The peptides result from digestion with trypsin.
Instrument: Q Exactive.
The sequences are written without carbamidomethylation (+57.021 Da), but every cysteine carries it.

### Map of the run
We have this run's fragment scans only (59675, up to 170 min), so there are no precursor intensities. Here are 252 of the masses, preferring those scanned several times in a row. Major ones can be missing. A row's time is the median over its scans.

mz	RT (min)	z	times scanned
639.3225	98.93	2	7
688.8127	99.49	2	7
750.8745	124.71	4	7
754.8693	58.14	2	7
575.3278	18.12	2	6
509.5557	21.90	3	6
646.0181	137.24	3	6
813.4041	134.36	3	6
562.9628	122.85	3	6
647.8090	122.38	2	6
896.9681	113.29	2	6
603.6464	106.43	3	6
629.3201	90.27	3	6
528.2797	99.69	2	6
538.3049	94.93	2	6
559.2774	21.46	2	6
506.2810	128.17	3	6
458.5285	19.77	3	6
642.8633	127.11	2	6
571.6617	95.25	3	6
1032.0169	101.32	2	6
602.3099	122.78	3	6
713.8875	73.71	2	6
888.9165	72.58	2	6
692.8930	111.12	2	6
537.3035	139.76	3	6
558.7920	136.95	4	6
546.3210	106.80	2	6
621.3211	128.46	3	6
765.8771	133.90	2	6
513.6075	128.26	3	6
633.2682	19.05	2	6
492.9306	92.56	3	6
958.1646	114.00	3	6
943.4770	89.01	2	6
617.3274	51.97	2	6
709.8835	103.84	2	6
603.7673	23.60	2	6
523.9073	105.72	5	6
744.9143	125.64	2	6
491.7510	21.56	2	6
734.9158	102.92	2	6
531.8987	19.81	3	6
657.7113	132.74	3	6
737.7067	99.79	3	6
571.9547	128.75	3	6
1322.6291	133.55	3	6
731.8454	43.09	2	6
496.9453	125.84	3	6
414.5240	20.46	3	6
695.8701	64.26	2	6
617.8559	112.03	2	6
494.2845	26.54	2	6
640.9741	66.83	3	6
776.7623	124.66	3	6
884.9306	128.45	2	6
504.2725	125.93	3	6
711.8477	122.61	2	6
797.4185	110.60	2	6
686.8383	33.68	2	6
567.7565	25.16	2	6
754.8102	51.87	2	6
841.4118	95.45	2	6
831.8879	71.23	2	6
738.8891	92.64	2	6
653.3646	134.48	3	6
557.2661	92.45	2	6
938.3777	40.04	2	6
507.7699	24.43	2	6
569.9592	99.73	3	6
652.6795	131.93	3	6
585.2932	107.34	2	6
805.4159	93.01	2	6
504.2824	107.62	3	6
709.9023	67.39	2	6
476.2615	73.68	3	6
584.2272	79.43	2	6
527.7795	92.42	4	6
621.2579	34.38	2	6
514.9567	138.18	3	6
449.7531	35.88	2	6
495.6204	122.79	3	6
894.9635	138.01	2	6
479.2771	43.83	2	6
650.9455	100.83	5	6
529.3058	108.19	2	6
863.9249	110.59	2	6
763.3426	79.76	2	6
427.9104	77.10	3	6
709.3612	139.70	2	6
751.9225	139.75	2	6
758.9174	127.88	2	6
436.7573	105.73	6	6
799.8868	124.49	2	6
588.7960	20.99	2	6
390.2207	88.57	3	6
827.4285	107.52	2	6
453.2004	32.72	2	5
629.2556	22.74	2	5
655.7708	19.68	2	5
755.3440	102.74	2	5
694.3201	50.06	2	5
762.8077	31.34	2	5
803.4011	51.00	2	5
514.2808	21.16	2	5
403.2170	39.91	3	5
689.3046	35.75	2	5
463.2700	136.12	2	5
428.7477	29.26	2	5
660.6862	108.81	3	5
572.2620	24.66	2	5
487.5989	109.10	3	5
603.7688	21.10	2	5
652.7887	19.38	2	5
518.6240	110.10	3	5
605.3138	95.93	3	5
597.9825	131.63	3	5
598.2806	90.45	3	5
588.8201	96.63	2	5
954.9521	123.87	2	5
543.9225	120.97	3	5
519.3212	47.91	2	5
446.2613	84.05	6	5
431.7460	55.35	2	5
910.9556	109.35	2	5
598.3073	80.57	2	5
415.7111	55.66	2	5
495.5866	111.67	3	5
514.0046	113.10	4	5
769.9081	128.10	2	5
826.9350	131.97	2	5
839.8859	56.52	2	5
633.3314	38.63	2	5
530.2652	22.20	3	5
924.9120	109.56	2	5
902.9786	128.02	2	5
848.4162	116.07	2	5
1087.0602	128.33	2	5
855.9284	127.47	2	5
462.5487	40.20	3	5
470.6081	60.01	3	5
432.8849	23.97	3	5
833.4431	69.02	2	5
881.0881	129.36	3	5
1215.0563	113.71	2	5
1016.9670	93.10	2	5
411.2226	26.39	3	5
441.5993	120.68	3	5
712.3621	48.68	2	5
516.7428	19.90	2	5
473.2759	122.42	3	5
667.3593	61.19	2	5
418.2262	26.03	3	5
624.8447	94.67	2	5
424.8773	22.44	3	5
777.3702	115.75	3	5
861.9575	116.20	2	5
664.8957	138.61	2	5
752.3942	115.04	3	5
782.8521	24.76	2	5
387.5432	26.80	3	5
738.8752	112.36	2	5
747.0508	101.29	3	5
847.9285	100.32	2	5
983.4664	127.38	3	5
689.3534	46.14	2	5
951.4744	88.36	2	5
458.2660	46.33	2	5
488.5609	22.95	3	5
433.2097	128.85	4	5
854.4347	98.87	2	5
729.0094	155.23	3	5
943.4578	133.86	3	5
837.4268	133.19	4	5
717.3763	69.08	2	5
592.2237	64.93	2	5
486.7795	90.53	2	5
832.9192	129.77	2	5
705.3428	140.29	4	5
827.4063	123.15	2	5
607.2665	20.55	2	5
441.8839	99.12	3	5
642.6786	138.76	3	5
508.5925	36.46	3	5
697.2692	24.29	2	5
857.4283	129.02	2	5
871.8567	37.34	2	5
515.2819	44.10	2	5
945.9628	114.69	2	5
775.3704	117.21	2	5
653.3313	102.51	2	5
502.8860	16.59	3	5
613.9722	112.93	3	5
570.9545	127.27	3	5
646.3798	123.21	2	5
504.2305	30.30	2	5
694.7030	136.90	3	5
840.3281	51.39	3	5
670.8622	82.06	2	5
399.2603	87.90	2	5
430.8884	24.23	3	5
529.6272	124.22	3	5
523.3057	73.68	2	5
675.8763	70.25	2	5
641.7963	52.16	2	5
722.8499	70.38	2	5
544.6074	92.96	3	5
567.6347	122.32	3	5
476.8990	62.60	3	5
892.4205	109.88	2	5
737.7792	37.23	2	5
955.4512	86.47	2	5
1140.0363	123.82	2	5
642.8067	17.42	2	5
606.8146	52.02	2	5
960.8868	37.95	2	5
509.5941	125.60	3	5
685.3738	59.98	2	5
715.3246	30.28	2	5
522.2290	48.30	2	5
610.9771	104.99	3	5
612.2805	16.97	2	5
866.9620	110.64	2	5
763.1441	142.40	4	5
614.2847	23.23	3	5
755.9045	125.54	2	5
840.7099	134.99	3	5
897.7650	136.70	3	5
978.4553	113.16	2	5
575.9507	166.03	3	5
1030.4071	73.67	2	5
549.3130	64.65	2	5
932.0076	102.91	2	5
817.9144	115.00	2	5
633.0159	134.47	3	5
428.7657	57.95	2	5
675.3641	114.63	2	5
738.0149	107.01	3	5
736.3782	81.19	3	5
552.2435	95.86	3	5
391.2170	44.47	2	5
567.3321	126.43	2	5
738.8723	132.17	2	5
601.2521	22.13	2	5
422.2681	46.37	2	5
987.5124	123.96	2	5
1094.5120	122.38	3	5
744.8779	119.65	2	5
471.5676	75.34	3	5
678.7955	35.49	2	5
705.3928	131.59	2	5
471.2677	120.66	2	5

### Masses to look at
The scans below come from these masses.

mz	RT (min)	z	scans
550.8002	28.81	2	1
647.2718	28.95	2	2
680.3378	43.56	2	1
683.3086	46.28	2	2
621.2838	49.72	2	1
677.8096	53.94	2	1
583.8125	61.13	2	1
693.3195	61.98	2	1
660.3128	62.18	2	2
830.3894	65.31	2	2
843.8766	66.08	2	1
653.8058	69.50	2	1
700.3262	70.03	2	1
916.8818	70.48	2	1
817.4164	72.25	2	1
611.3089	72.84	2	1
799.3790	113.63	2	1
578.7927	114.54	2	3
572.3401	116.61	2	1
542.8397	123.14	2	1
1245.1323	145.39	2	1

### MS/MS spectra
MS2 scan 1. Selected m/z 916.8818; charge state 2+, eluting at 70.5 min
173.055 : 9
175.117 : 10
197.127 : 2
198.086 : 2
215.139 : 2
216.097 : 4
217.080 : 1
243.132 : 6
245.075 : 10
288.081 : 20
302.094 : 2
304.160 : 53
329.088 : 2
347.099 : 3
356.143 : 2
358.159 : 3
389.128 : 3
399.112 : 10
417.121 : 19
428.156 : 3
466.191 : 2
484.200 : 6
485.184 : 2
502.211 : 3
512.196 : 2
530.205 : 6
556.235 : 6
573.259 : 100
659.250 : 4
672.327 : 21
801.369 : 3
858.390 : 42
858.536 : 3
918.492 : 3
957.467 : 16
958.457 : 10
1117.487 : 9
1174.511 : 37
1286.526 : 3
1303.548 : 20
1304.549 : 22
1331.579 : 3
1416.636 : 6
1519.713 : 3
Peak assignments: 175.12: y1, 304.16: y2, 573.26: y5, 672.33: y6, 801.37: y7, 858.39: y8, 957.47: y9, 1117.49: y10, 1174.51: y11, 1303.55: y12, 1416.64: y13, 173.06: b2, 288.08: b3, 417.12: b4, 530.21: b5, 659.25: b6, 556.24: y5-17, 1286.53: y12-17, 399.11: b4-18, 512.20: b5-18, 389.13: a4, 502.21: a5, 197.13: int. VP, 215.14: int. EL-28, 217.08: int. DE-28, 243.13: int. EL, 245.08: int. DE, 302.09: int. GDE, 329.09: int. EGC-18, 347.10: int. EGC, 358.16: int. DEL, 1304.55: y12 isotope
Candidate: DGDELEGCVGEVPGDER [99%]

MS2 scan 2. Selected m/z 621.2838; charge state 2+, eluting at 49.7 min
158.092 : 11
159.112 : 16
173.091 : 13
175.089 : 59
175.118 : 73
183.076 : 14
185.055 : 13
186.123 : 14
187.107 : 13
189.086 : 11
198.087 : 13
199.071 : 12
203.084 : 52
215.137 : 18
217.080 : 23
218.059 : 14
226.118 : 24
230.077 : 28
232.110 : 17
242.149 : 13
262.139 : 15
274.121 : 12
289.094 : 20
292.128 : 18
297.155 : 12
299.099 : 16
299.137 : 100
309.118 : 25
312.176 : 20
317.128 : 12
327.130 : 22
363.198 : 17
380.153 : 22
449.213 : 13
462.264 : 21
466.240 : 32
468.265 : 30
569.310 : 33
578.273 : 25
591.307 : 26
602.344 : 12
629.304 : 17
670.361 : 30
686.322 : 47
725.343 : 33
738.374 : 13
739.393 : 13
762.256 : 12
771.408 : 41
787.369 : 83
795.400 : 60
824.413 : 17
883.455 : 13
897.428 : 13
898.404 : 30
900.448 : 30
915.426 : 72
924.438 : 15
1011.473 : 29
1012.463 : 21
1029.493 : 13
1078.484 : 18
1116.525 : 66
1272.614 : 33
Peak assignments: 175.12: y1, 363.20: y3, 462.26: y4, 591.31: y5, 738.37: y6, 795.40: y7, 924.44: y8, 1011.47: y9, 230.08: b2, 158.09: y1-17, 299.10: b3-18, 762.26: b7-17
Candidate: DNSEGFEVSTR picked at isotope +1 [90%]

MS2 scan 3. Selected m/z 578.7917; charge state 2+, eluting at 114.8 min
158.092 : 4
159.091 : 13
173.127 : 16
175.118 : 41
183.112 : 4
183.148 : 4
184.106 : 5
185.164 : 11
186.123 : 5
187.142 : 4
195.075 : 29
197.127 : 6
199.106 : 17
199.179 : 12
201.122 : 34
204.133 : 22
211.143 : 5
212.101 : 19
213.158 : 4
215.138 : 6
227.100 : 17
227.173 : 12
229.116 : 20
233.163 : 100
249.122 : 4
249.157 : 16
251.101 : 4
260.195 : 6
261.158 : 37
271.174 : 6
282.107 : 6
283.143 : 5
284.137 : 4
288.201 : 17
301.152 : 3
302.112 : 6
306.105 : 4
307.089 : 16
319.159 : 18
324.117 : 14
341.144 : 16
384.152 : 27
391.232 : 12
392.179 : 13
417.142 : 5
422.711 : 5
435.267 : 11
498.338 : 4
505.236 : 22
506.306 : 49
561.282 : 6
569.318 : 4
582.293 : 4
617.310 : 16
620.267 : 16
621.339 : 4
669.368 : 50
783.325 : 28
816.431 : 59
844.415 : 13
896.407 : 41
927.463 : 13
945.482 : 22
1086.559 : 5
Peak assignments: 175.12: y1, 288.20: y2, 435.27: y3, 506.31: y4, 669.37: y5, 816.43: y6, 945.48: y7, 212.10: b2, 341.14: b3, 158.09: y1-17, 271.17: y2-17, 927.46: y7-18, 195.08: b2-17, 324.12: b3-17, 184.11: a2
Candidate: NPEFYAFLR [99%]

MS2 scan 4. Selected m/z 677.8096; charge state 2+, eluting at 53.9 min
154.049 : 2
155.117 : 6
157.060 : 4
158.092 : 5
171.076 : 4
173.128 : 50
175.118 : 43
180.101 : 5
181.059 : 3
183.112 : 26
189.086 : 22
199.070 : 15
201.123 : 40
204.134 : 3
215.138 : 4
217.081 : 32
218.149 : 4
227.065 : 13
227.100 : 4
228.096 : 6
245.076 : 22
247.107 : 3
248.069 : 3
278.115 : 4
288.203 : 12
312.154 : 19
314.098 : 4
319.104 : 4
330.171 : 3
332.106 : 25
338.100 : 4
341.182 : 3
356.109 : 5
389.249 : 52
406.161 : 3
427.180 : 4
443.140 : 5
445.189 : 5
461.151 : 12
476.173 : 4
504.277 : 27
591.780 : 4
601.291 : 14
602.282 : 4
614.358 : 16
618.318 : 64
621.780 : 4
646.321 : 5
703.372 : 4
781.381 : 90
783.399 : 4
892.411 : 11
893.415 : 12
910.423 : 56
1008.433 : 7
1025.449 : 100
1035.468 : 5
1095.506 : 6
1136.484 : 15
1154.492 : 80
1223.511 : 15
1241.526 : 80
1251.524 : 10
Peak assignments: 175.12: y1, 288.20: y2, 389.25: y3, 504.28: y4, 618.32: y5, 781.38: y6, 910.42: y7, 1025.45: y8, 1154.49: y9, 1241.53: y10, 201.12: b2, 445.19: b4, 158.09: y1-17, 601.29: y5-17, 892.41: y7-18, 1136.48: y9-18, 1223.51: y10-18, 183.11: b2-18, 312.15: b3-18, 427.18: b4-18, 173.13: a2, 189.09: int. SE-28, 199.07: int. SE-18, 215.14: int. TI, 217.08: int. SE, 227.07: int. ED-18, 245.08: int. ED, 314.10: int. SED-18, 332.11: int. SED, 461.15: int. SEDE
Candidate: LSEDEYNDTIR [99%]

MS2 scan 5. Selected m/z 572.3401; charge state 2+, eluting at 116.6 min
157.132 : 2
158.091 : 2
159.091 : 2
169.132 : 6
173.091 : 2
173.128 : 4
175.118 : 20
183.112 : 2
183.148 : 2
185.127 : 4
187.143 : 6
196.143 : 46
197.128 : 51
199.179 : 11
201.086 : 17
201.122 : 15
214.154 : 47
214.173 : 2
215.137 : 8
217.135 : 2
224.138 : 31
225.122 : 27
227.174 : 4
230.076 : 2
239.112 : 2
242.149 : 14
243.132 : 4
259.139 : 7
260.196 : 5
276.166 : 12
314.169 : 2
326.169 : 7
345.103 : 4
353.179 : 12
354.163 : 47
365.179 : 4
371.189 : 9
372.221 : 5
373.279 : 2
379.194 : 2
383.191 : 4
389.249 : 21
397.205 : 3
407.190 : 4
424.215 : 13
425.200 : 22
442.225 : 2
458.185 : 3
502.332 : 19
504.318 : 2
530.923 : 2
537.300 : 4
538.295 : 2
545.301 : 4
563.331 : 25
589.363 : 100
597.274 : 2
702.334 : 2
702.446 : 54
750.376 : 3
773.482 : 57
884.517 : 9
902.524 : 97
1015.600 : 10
Peak assignments: 175.12: y1, 276.17: y2, 389.25: y3, 502.33: y4, 589.36: y5, 702.45: y6, 773.48: y7, 902.52: y8, 1015.60: y9, 242.15: b2, 371.19: b3, 442.23: b4, 158.09: y1-17, 259.14: y2-17, 372.22: y3-17, 884.52: y8-18, 224.14: b2-18, 225.12: b2-17, 353.18: b3-18, 354.16: b3-17, 424.22: b4-18, 425.20: b4-17, 537.30: b5-18, 214.15: a2, 563.33: prec-18^2+, 157.13: int. AL-28, 173.09: int. EA-28, 173.13: int. LS-28, 183.11: int. LS-18, 185.13: int. AL, 187.14: int. LT-28, 197.13: int. LT-18, 199.18: int. LL-28, 201.09: int. EA, 201.12: int. LS, 215.14: int. LT, 227.17: int. LL, 243.13: int. LE, 314.17: int. LEA
Candidate: QLEALSLLTR [99%]

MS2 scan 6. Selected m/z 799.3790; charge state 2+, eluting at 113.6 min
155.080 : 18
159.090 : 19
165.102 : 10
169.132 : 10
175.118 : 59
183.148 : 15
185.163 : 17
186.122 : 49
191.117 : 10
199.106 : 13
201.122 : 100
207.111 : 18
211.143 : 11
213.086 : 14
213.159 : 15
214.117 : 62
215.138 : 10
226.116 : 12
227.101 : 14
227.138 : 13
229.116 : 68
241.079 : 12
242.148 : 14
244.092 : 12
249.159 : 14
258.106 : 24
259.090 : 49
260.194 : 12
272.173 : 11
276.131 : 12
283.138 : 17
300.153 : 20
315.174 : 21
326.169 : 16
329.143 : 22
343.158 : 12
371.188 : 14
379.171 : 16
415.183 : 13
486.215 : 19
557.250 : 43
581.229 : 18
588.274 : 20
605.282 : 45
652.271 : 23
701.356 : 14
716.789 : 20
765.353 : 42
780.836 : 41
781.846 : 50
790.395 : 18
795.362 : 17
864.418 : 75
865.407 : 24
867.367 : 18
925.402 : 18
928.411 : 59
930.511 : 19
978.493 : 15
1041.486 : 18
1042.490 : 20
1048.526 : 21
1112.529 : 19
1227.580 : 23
Peak assignments: 175.12: y1, 379.17: y3, 581.23: y5, 652.27: y6, 765.35: y7, 928.41: y8, 1041.49: y9, 1112.53: y10, 229.12: b2, 300.15: b3, 415.18: b4, 486.22: b5, 557.25: b6, 315.17: y3-64, 701.36: y7-64, 864.42: y8-64, 1048.53: y10-64, 201.12: a2, 258.11: int. ADA, 329.14: int. ADAA, 371.19: int. IADA, 1042.49: y9 isotope
Candidate: DIADAAIYLASDM(+15.99)GR [99%]

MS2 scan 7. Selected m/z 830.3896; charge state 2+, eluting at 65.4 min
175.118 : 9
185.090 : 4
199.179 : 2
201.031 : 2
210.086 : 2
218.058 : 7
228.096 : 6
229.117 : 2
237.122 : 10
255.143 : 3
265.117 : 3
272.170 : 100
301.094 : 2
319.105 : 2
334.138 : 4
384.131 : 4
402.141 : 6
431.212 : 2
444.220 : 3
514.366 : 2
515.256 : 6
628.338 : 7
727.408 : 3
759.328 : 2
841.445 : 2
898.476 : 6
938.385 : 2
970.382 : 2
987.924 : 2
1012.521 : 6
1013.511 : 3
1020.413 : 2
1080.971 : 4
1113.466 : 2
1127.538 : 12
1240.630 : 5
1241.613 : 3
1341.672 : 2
Peak assignments: 175.12: y1, 272.17: y2, 444.22: y4, 515.26: y5, 628.34: y6, 727.41: y7, 841.45: y8, 898.48: y9, 1012.52: y10, 1127.54: y11, 1240.63: y12, 1341.67: y13, 218.06: b2, 319.11: b3, 255.14: y2-17, 301.09: b3-18, 402.14: b4-18, 229.12: int. LD, 431.21: int. TTLD
Candidate: GCTTLDNGNVLAGDPR [99%]

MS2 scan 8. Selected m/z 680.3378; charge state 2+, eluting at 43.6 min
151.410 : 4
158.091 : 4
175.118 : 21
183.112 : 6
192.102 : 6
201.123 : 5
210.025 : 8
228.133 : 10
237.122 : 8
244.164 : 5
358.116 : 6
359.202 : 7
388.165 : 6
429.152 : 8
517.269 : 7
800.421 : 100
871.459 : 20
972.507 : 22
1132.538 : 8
Peak assignments: 175.12: y1, 359.20: y3, 517.27: y5, 800.42: y8, 871.46: y9, 972.51: y10, 1132.54: y11, 228.13: b2, 388.17: b3, 158.09: y1-17
Candidate: INCTAPSVSAPSR [99%]

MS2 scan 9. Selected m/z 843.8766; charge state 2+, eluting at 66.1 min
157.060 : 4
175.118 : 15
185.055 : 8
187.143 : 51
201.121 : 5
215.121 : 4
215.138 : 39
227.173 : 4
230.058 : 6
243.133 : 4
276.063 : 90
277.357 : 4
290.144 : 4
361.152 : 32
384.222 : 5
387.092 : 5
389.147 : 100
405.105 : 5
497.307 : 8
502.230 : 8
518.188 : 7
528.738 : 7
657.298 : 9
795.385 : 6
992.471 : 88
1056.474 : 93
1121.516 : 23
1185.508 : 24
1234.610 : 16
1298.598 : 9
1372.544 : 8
Peak assignments: 175.12: y1, 1056.47: y9, 528.74: y9^2+, 1185.51: y10, 1298.60: y11, 276.06: b2, 389.15: b3, 502.23: b4, 992.47: y9-64, 1121.52: y10-64, 361.15: a3, 215.14: int. LE-28, 227.17: int. IL, 243.13: int. LE
Candidate: CDILEPTTM(+15.99)QGYSR [90%]

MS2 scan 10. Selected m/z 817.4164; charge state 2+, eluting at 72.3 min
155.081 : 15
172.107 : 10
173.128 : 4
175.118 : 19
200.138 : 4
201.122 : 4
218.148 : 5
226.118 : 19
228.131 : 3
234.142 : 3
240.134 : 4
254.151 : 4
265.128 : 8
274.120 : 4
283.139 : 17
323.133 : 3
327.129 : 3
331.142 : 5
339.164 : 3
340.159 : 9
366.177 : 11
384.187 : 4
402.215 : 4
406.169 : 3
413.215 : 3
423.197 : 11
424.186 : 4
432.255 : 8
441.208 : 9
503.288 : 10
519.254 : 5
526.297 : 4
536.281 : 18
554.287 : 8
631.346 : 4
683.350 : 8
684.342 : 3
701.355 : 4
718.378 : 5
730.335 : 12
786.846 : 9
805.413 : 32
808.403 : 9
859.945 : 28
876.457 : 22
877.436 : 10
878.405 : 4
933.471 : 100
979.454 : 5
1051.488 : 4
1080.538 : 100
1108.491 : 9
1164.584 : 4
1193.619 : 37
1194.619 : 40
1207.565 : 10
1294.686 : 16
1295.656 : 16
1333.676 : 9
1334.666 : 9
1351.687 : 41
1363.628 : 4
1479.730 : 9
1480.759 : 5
Peak assignments: 175.12: y1, 432.26: y4, 503.29: y5, 631.35: y6, 718.38: y7, 805.41: y8, 876.46: y9, 933.47: y10, 1080.54: y11, 1193.62: y12, 1294.69: y13, 1351.69: y14, 1479.73: y15, 155.08: b2, 283.14: b3, 340.16: b4, 441.21: b5, 554.29: b6, 701.36: b7, 1333.68: y14-18, 1334.67: y14-17, 265.13: b3-18, 323.13: b4-17, 423.20: b5-18, 424.19: b5-17, 536.28: b6-18, 683.35: b7-18, 413.22: a5, 526.30: a6, 808.40: prec-18^2+, 173.13: int. TV-28, 201.12: int. TV, 226.12: int. PQ, 384.19: int. PQGT, 1194.62: y12 isotope
Candidate: GPQGTLFGASSQAGTVR [99%]

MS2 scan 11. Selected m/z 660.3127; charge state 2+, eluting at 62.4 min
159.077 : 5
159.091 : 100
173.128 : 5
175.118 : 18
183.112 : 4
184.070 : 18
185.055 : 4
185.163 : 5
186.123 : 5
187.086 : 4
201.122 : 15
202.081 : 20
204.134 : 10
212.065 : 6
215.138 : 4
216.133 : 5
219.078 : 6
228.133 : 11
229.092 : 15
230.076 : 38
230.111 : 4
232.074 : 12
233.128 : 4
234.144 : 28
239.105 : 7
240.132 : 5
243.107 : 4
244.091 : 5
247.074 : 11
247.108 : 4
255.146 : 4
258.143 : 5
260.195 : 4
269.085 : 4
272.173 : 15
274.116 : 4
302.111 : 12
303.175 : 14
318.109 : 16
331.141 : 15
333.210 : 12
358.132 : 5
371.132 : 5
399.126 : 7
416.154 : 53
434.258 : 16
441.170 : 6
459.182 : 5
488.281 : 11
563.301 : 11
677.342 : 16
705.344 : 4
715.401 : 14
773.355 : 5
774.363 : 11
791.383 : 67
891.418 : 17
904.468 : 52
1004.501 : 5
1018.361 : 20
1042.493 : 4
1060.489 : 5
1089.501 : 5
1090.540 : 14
Peak assignments: 234.14: y2, 333.21: y3, 434.26: y4, 563.30: y5, 677.34: y6, 791.38: y7, 904.47: y8, 1090.54: y9, 230.08: b2, 416.15: b3, 216.13: y2-18, 774.36: y7-17, 212.07: b2-18, 399.13: b3-17, 202.08: a2, 173.13: int. TV-28, 183.11: int. TV-18, 201.12: int. TV, 228.13: int. IN, 229.09: int. NN, 244.09: int. NE, 274.12: int. DW-28, 302.11: int. DW, 358.13: int. NNE, 459.18: int. NNET, 159.09: Imm-W
Candidate: NDWINNETVSK [99%]

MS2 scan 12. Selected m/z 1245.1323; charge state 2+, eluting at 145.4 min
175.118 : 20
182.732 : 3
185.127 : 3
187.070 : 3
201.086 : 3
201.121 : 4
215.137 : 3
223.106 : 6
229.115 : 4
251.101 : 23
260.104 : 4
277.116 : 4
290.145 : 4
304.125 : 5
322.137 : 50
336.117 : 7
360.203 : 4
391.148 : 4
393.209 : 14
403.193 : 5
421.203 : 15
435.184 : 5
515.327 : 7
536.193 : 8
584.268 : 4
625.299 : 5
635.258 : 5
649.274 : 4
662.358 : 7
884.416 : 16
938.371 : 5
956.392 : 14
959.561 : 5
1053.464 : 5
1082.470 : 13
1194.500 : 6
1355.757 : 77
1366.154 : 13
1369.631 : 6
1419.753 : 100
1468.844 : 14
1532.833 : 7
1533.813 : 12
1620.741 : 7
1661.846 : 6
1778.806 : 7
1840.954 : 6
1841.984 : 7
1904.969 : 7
Peak assignments: 175.12: y1, 515.33: y5, 662.36: y6, 959.56: y9, 1419.75: y13, 1532.83: y14, 1904.97: y18, 251.10: b2, 322.14: b3, 421.20: b4, 584.27: b5, 956.39: b9, 1355.76: y13-64, 1468.84: y14-64, 1840.95: y18-64, 304.13: b3-18, 403.19: b4-18, 938.37: b9-18, 223.11: a2, 393.21: a4, 185.13: int. AL, 187.07: int. DA, 201.09: int. AE, 336.12: int. YGD, 435.18: int. VYGD
Candidate: SYAVYGDAEIPFSEALLM(+15.99)GLAVR picked at isotope +1 [90%]

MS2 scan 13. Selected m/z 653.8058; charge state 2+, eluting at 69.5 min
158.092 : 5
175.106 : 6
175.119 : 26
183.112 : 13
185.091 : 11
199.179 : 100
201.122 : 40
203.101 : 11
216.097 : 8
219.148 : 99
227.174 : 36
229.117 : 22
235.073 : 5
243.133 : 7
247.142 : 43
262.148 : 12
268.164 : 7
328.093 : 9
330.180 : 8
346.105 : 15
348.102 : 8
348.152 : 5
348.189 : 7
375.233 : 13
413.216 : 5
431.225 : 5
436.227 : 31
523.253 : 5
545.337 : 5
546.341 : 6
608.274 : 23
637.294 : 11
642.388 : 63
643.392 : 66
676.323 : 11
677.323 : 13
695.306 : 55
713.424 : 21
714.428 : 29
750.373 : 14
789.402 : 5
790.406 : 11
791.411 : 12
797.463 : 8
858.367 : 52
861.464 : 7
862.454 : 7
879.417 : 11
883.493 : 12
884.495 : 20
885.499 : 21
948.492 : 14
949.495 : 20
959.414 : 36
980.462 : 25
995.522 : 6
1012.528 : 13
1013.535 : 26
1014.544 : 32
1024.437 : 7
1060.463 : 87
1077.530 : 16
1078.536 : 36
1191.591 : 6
Peak assignments: 175.12: y1, 436.23: y3, 608.27: y5, 695.31: y6, 348.15: y6^2+, 858.37: y7, 959.41: y8, 1060.46: y9, 247.14: b2, 348.19: b3, 158.09: y1-17, 330.18: b3-18, 431.23: b4-18, 219.15: a2
Candidate: FVTTYSGDNFR [99%]

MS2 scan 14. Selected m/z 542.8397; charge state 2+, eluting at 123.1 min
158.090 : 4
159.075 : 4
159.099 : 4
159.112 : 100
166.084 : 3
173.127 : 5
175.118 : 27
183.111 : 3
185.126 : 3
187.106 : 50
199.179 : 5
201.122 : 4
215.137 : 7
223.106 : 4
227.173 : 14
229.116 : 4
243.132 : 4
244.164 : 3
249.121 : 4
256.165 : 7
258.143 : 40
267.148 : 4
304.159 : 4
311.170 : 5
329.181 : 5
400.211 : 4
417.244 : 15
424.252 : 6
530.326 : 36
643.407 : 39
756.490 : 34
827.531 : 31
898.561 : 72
Peak assignments: 175.12: y1, 304.16: y2, 417.24: y3, 530.33: y4, 643.41: y5, 756.49: y6, 827.53: y7, 898.56: y8, 187.11: b2, 258.14: b3, 329.18: b4, 158.09: y1-17, 400.21: y3-17, 311.17: b4-18, 424.25: b5-18, 159.11: a2, 185.13: int. AL, 199.18: int. LL-28, 215.14: int. LE-28, 227.17: int. LL, 243.13: int. LE, 256.17: int. AAL
Candidate: SVAALLLLER [99%]

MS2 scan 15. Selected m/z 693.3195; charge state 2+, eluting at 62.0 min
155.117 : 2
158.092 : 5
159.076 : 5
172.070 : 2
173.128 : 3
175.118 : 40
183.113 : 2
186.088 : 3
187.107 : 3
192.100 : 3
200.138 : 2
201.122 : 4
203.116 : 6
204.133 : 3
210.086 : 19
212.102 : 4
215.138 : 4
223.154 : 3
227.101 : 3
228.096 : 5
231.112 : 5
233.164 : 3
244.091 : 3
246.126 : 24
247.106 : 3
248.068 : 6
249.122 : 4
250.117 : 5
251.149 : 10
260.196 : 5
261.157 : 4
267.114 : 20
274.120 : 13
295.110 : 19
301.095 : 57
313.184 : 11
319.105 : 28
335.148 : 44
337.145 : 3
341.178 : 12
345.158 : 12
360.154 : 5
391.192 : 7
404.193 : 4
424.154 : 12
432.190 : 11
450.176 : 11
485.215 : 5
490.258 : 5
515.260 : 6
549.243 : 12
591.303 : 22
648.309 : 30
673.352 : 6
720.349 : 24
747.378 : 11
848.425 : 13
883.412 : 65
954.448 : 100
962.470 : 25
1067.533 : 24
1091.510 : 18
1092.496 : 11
Peak assignments: 175.12: y1, 391.19: y3, 490.26: y4, 591.30: y5, 720.35: y6, 883.41: y7, 954.45: y8, 1067.53: y9, 159.08: b2, 319.11: b3, 432.19: b4, 158.09: y1-17, 301.10: b3-18, 485.22: b5-18, 404.19: a4, 173.13: int. TV-28, 183.11: int. TV-18, 201.12: int. TV, 246.13: int. CI-28, 248.07: int. SC, 274.12: int. CI, 345.16: int. CIA
Candidate: ASCIAYETVTDR [99%]

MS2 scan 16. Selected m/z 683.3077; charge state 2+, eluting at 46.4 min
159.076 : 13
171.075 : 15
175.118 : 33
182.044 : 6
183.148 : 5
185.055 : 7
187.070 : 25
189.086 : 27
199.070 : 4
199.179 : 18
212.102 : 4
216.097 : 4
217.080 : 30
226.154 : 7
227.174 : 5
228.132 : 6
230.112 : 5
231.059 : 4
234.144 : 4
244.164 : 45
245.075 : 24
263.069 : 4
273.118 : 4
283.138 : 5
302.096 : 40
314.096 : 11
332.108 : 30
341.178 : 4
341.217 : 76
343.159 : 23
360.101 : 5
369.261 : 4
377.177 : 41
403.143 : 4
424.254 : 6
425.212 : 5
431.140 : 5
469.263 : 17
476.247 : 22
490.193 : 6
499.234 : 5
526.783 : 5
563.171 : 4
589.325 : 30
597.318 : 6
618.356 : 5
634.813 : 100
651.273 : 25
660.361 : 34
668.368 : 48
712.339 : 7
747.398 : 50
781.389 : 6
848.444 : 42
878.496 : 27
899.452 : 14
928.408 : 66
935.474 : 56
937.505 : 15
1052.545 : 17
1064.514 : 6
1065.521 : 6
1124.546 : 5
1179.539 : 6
Peak assignments: 175.12: y1, 377.18: y3, 476.25: y4, 589.33: y5, 660.36: y6, 747.40: y7, 848.44: y8, 935.47: y9, 1064.51: y10, 1179.54: y11, 187.07: b2, 302.10: b3, 431.14: b4, 273.12: y2-17, 159.08: a2, 403.14: a4, 314.10: int. DES-18, 332.11: int. DES, 360.10: int. DDE, 1065.52: y10 isotope
Candidate: ADDESTSALVSDR [99%]

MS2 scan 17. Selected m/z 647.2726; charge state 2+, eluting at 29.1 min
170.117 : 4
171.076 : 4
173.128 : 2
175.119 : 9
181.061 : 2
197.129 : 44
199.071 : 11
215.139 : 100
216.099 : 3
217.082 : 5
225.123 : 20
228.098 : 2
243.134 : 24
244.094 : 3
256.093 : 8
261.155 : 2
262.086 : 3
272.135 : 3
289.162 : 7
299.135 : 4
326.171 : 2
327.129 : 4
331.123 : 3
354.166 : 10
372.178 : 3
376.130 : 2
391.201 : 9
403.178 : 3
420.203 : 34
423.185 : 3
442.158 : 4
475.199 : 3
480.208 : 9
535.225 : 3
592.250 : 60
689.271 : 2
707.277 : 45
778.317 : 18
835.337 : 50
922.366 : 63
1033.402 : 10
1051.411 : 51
Peak assignments: 175.12: y1, 289.16: y2, 420.20: y3, 535.23: y4, 592.25: y5, 707.28: y6, 778.32: y7, 835.34: y8, 922.37: y9, 1051.41: y10, 243.13: b2, 372.18: b3, 272.14: y2-17, 403.18: y3-17, 689.27: y6-18, 1033.40: y10-18, 225.12: b2-18, 354.17: b3-18, 215.14: a2, 199.07: int. ES-18, 216.10: int. SGA, 217.08: int. ES, 244.09: int. GAD, 331.12: int. SGAD
Candidate: EIESGADGDMNR [99%]

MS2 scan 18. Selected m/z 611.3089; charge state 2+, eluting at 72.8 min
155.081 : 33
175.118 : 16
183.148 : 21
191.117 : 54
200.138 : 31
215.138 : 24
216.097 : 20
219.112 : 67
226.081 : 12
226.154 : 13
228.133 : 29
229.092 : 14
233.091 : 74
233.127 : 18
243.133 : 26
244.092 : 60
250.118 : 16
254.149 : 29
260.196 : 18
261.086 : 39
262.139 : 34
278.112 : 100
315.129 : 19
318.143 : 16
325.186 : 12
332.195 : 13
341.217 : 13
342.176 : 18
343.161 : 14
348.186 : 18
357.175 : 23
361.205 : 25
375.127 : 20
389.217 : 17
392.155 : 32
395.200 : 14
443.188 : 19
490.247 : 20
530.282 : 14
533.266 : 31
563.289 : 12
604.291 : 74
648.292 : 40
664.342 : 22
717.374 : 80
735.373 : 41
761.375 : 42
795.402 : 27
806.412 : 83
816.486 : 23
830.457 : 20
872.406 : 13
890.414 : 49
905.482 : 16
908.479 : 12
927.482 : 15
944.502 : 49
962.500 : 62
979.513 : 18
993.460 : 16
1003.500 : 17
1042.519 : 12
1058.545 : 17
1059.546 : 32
Peak assignments: 348.19: y3, 533.27: y5, 648.29: y6, 761.38: y7, 890.41: y8, 1003.50: y9, 219.11: b2, 332.20: b3, 872.41: y8-18, 191.12: a2
Candidate: AFIELN(+0.98)GQNSK [98%]

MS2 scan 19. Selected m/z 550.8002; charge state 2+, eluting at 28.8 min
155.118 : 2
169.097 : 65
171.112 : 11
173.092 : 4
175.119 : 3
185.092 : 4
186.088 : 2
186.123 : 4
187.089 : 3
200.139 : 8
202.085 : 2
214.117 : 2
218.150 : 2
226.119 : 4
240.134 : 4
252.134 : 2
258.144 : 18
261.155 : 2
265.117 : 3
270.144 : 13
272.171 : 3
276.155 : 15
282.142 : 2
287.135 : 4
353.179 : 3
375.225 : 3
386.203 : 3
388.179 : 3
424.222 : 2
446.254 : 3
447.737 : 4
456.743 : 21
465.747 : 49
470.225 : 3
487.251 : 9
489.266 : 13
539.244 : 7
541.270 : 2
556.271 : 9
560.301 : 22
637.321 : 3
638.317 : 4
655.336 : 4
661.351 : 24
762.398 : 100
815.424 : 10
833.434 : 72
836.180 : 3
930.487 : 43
Peak assignments: 276.16: y2, 375.23: y3, 489.27: y4, 560.30: y5, 661.35: y6, 762.40: y7, 833.43: y8, 930.49: y9, 465.75: y9^2+, 171.11: b2, 258.14: y2-18, 815.42: y8-18, 456.74: y9-18^2+, 169.10: int. PA, 173.09: int. AT, 186.09: int. AN, 186.12: int. NV-28, 214.12: int. NV, 252.13: int. PAT-18, 270.14: int. PAT, 287.14: int. TAN, 386.20: int. TANV, 388.18: int. TTAN, 556.27: int. PATTAN
Candidate: AVPATTANVEK [99%]

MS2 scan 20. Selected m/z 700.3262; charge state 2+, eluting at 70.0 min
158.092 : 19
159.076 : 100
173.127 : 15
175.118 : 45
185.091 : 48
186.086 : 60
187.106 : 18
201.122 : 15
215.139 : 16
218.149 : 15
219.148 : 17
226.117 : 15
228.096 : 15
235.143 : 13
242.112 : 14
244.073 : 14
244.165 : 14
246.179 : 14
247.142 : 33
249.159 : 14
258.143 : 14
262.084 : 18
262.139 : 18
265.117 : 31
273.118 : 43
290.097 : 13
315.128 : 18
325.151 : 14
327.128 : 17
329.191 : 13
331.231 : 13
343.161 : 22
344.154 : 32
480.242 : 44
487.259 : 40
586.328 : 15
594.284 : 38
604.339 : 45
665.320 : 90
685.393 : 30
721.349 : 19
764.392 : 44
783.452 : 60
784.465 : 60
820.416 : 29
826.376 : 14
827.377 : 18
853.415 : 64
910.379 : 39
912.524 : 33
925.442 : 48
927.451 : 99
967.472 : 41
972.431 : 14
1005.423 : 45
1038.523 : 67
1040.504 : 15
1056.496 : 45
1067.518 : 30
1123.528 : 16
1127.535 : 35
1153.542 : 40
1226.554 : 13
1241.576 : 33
Peak assignments: 262.14: y2, 480.24: y4, 594.28: y5, 665.32: y6, 764.39: y7, 927.45: y8, 1056.50: y9, 1127.54: y10, 1241.58: y11, 159.08: b2, 273.12: b3, 344.15: b4, 327.13: b4-17, 315.13: int. NAE
Candidate: SANAEYVANFADK [99%]

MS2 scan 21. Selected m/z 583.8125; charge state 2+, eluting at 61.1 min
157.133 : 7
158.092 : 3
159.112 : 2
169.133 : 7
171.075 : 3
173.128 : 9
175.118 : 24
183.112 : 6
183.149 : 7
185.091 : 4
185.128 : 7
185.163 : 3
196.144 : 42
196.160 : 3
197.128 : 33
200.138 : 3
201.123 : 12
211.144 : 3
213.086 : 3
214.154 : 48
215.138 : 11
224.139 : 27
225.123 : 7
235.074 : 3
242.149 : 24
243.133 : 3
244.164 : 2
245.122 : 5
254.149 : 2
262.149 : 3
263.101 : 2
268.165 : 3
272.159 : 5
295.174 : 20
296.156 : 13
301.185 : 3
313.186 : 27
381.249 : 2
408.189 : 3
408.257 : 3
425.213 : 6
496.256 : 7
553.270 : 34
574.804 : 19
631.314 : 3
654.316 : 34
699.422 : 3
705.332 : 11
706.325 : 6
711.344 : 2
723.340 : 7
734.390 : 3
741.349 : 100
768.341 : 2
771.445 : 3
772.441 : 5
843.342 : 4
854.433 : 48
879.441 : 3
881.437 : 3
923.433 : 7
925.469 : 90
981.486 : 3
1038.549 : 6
Peak assignments: 175.12: y1, 262.15: y2, 425.21: y3, 553.27: y5, 654.32: y6, 741.35: y7, 854.43: y8, 925.47: y9, 1038.55: y10, 242.15: b2, 313.19: b3, 158.09: y1-17, 245.12: y2-17, 408.19: y3-17, 723.34: y7-18, 224.14: b2-18, 225.12: b2-17, 295.17: b3-18, 296.16: b3-17, 408.26: b4-18, 214.15: a2, 574.80: prec-18^2+, 157.13: int. LA-28, 173.13: int. LS-28, 183.11: int. LS-18, 185.13: int. LA, 201.12: int. LS, 254.15: int. ALS-18, 272.16: int. ALS
Candidate: QLALSTGAYSR [99%]

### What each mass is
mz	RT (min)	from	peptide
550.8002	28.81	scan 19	AVPATTANVEK
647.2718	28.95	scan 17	EIESGADGDMNR
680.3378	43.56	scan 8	INCTAPSVSAPSR
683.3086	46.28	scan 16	ADDESTSALVSDR
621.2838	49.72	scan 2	DNSEGFEVSTR picked at isotope +1
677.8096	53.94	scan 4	LSEDEYNDTIR
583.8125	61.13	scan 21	QLALSTGAYSR
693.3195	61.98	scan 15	ASCIAYETVTDR
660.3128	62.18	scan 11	NDWINNETVSK
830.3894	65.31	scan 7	GCTTLDNGNVLAGDPR
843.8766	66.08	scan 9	CDILEPTTM(+15.99)QGYSR
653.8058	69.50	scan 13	FVTTYSGDNFR
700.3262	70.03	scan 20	SANAEYVANFADK
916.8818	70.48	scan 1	DGDELEGCVGEVPGDER
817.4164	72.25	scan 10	GPQGTLFGASSQAGTVR
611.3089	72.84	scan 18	AFIELN(+0.98)GQNSK
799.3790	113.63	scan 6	DIADAAIYLASDM(+15.99)GR
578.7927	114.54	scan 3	NPEFYAFLR
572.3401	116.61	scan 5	QLEALSLLTR
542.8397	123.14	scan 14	SVAALLLLER
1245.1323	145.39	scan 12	SYAVYGDAEIPFSEALLM(+15.99)GLAVR picked at isotope +1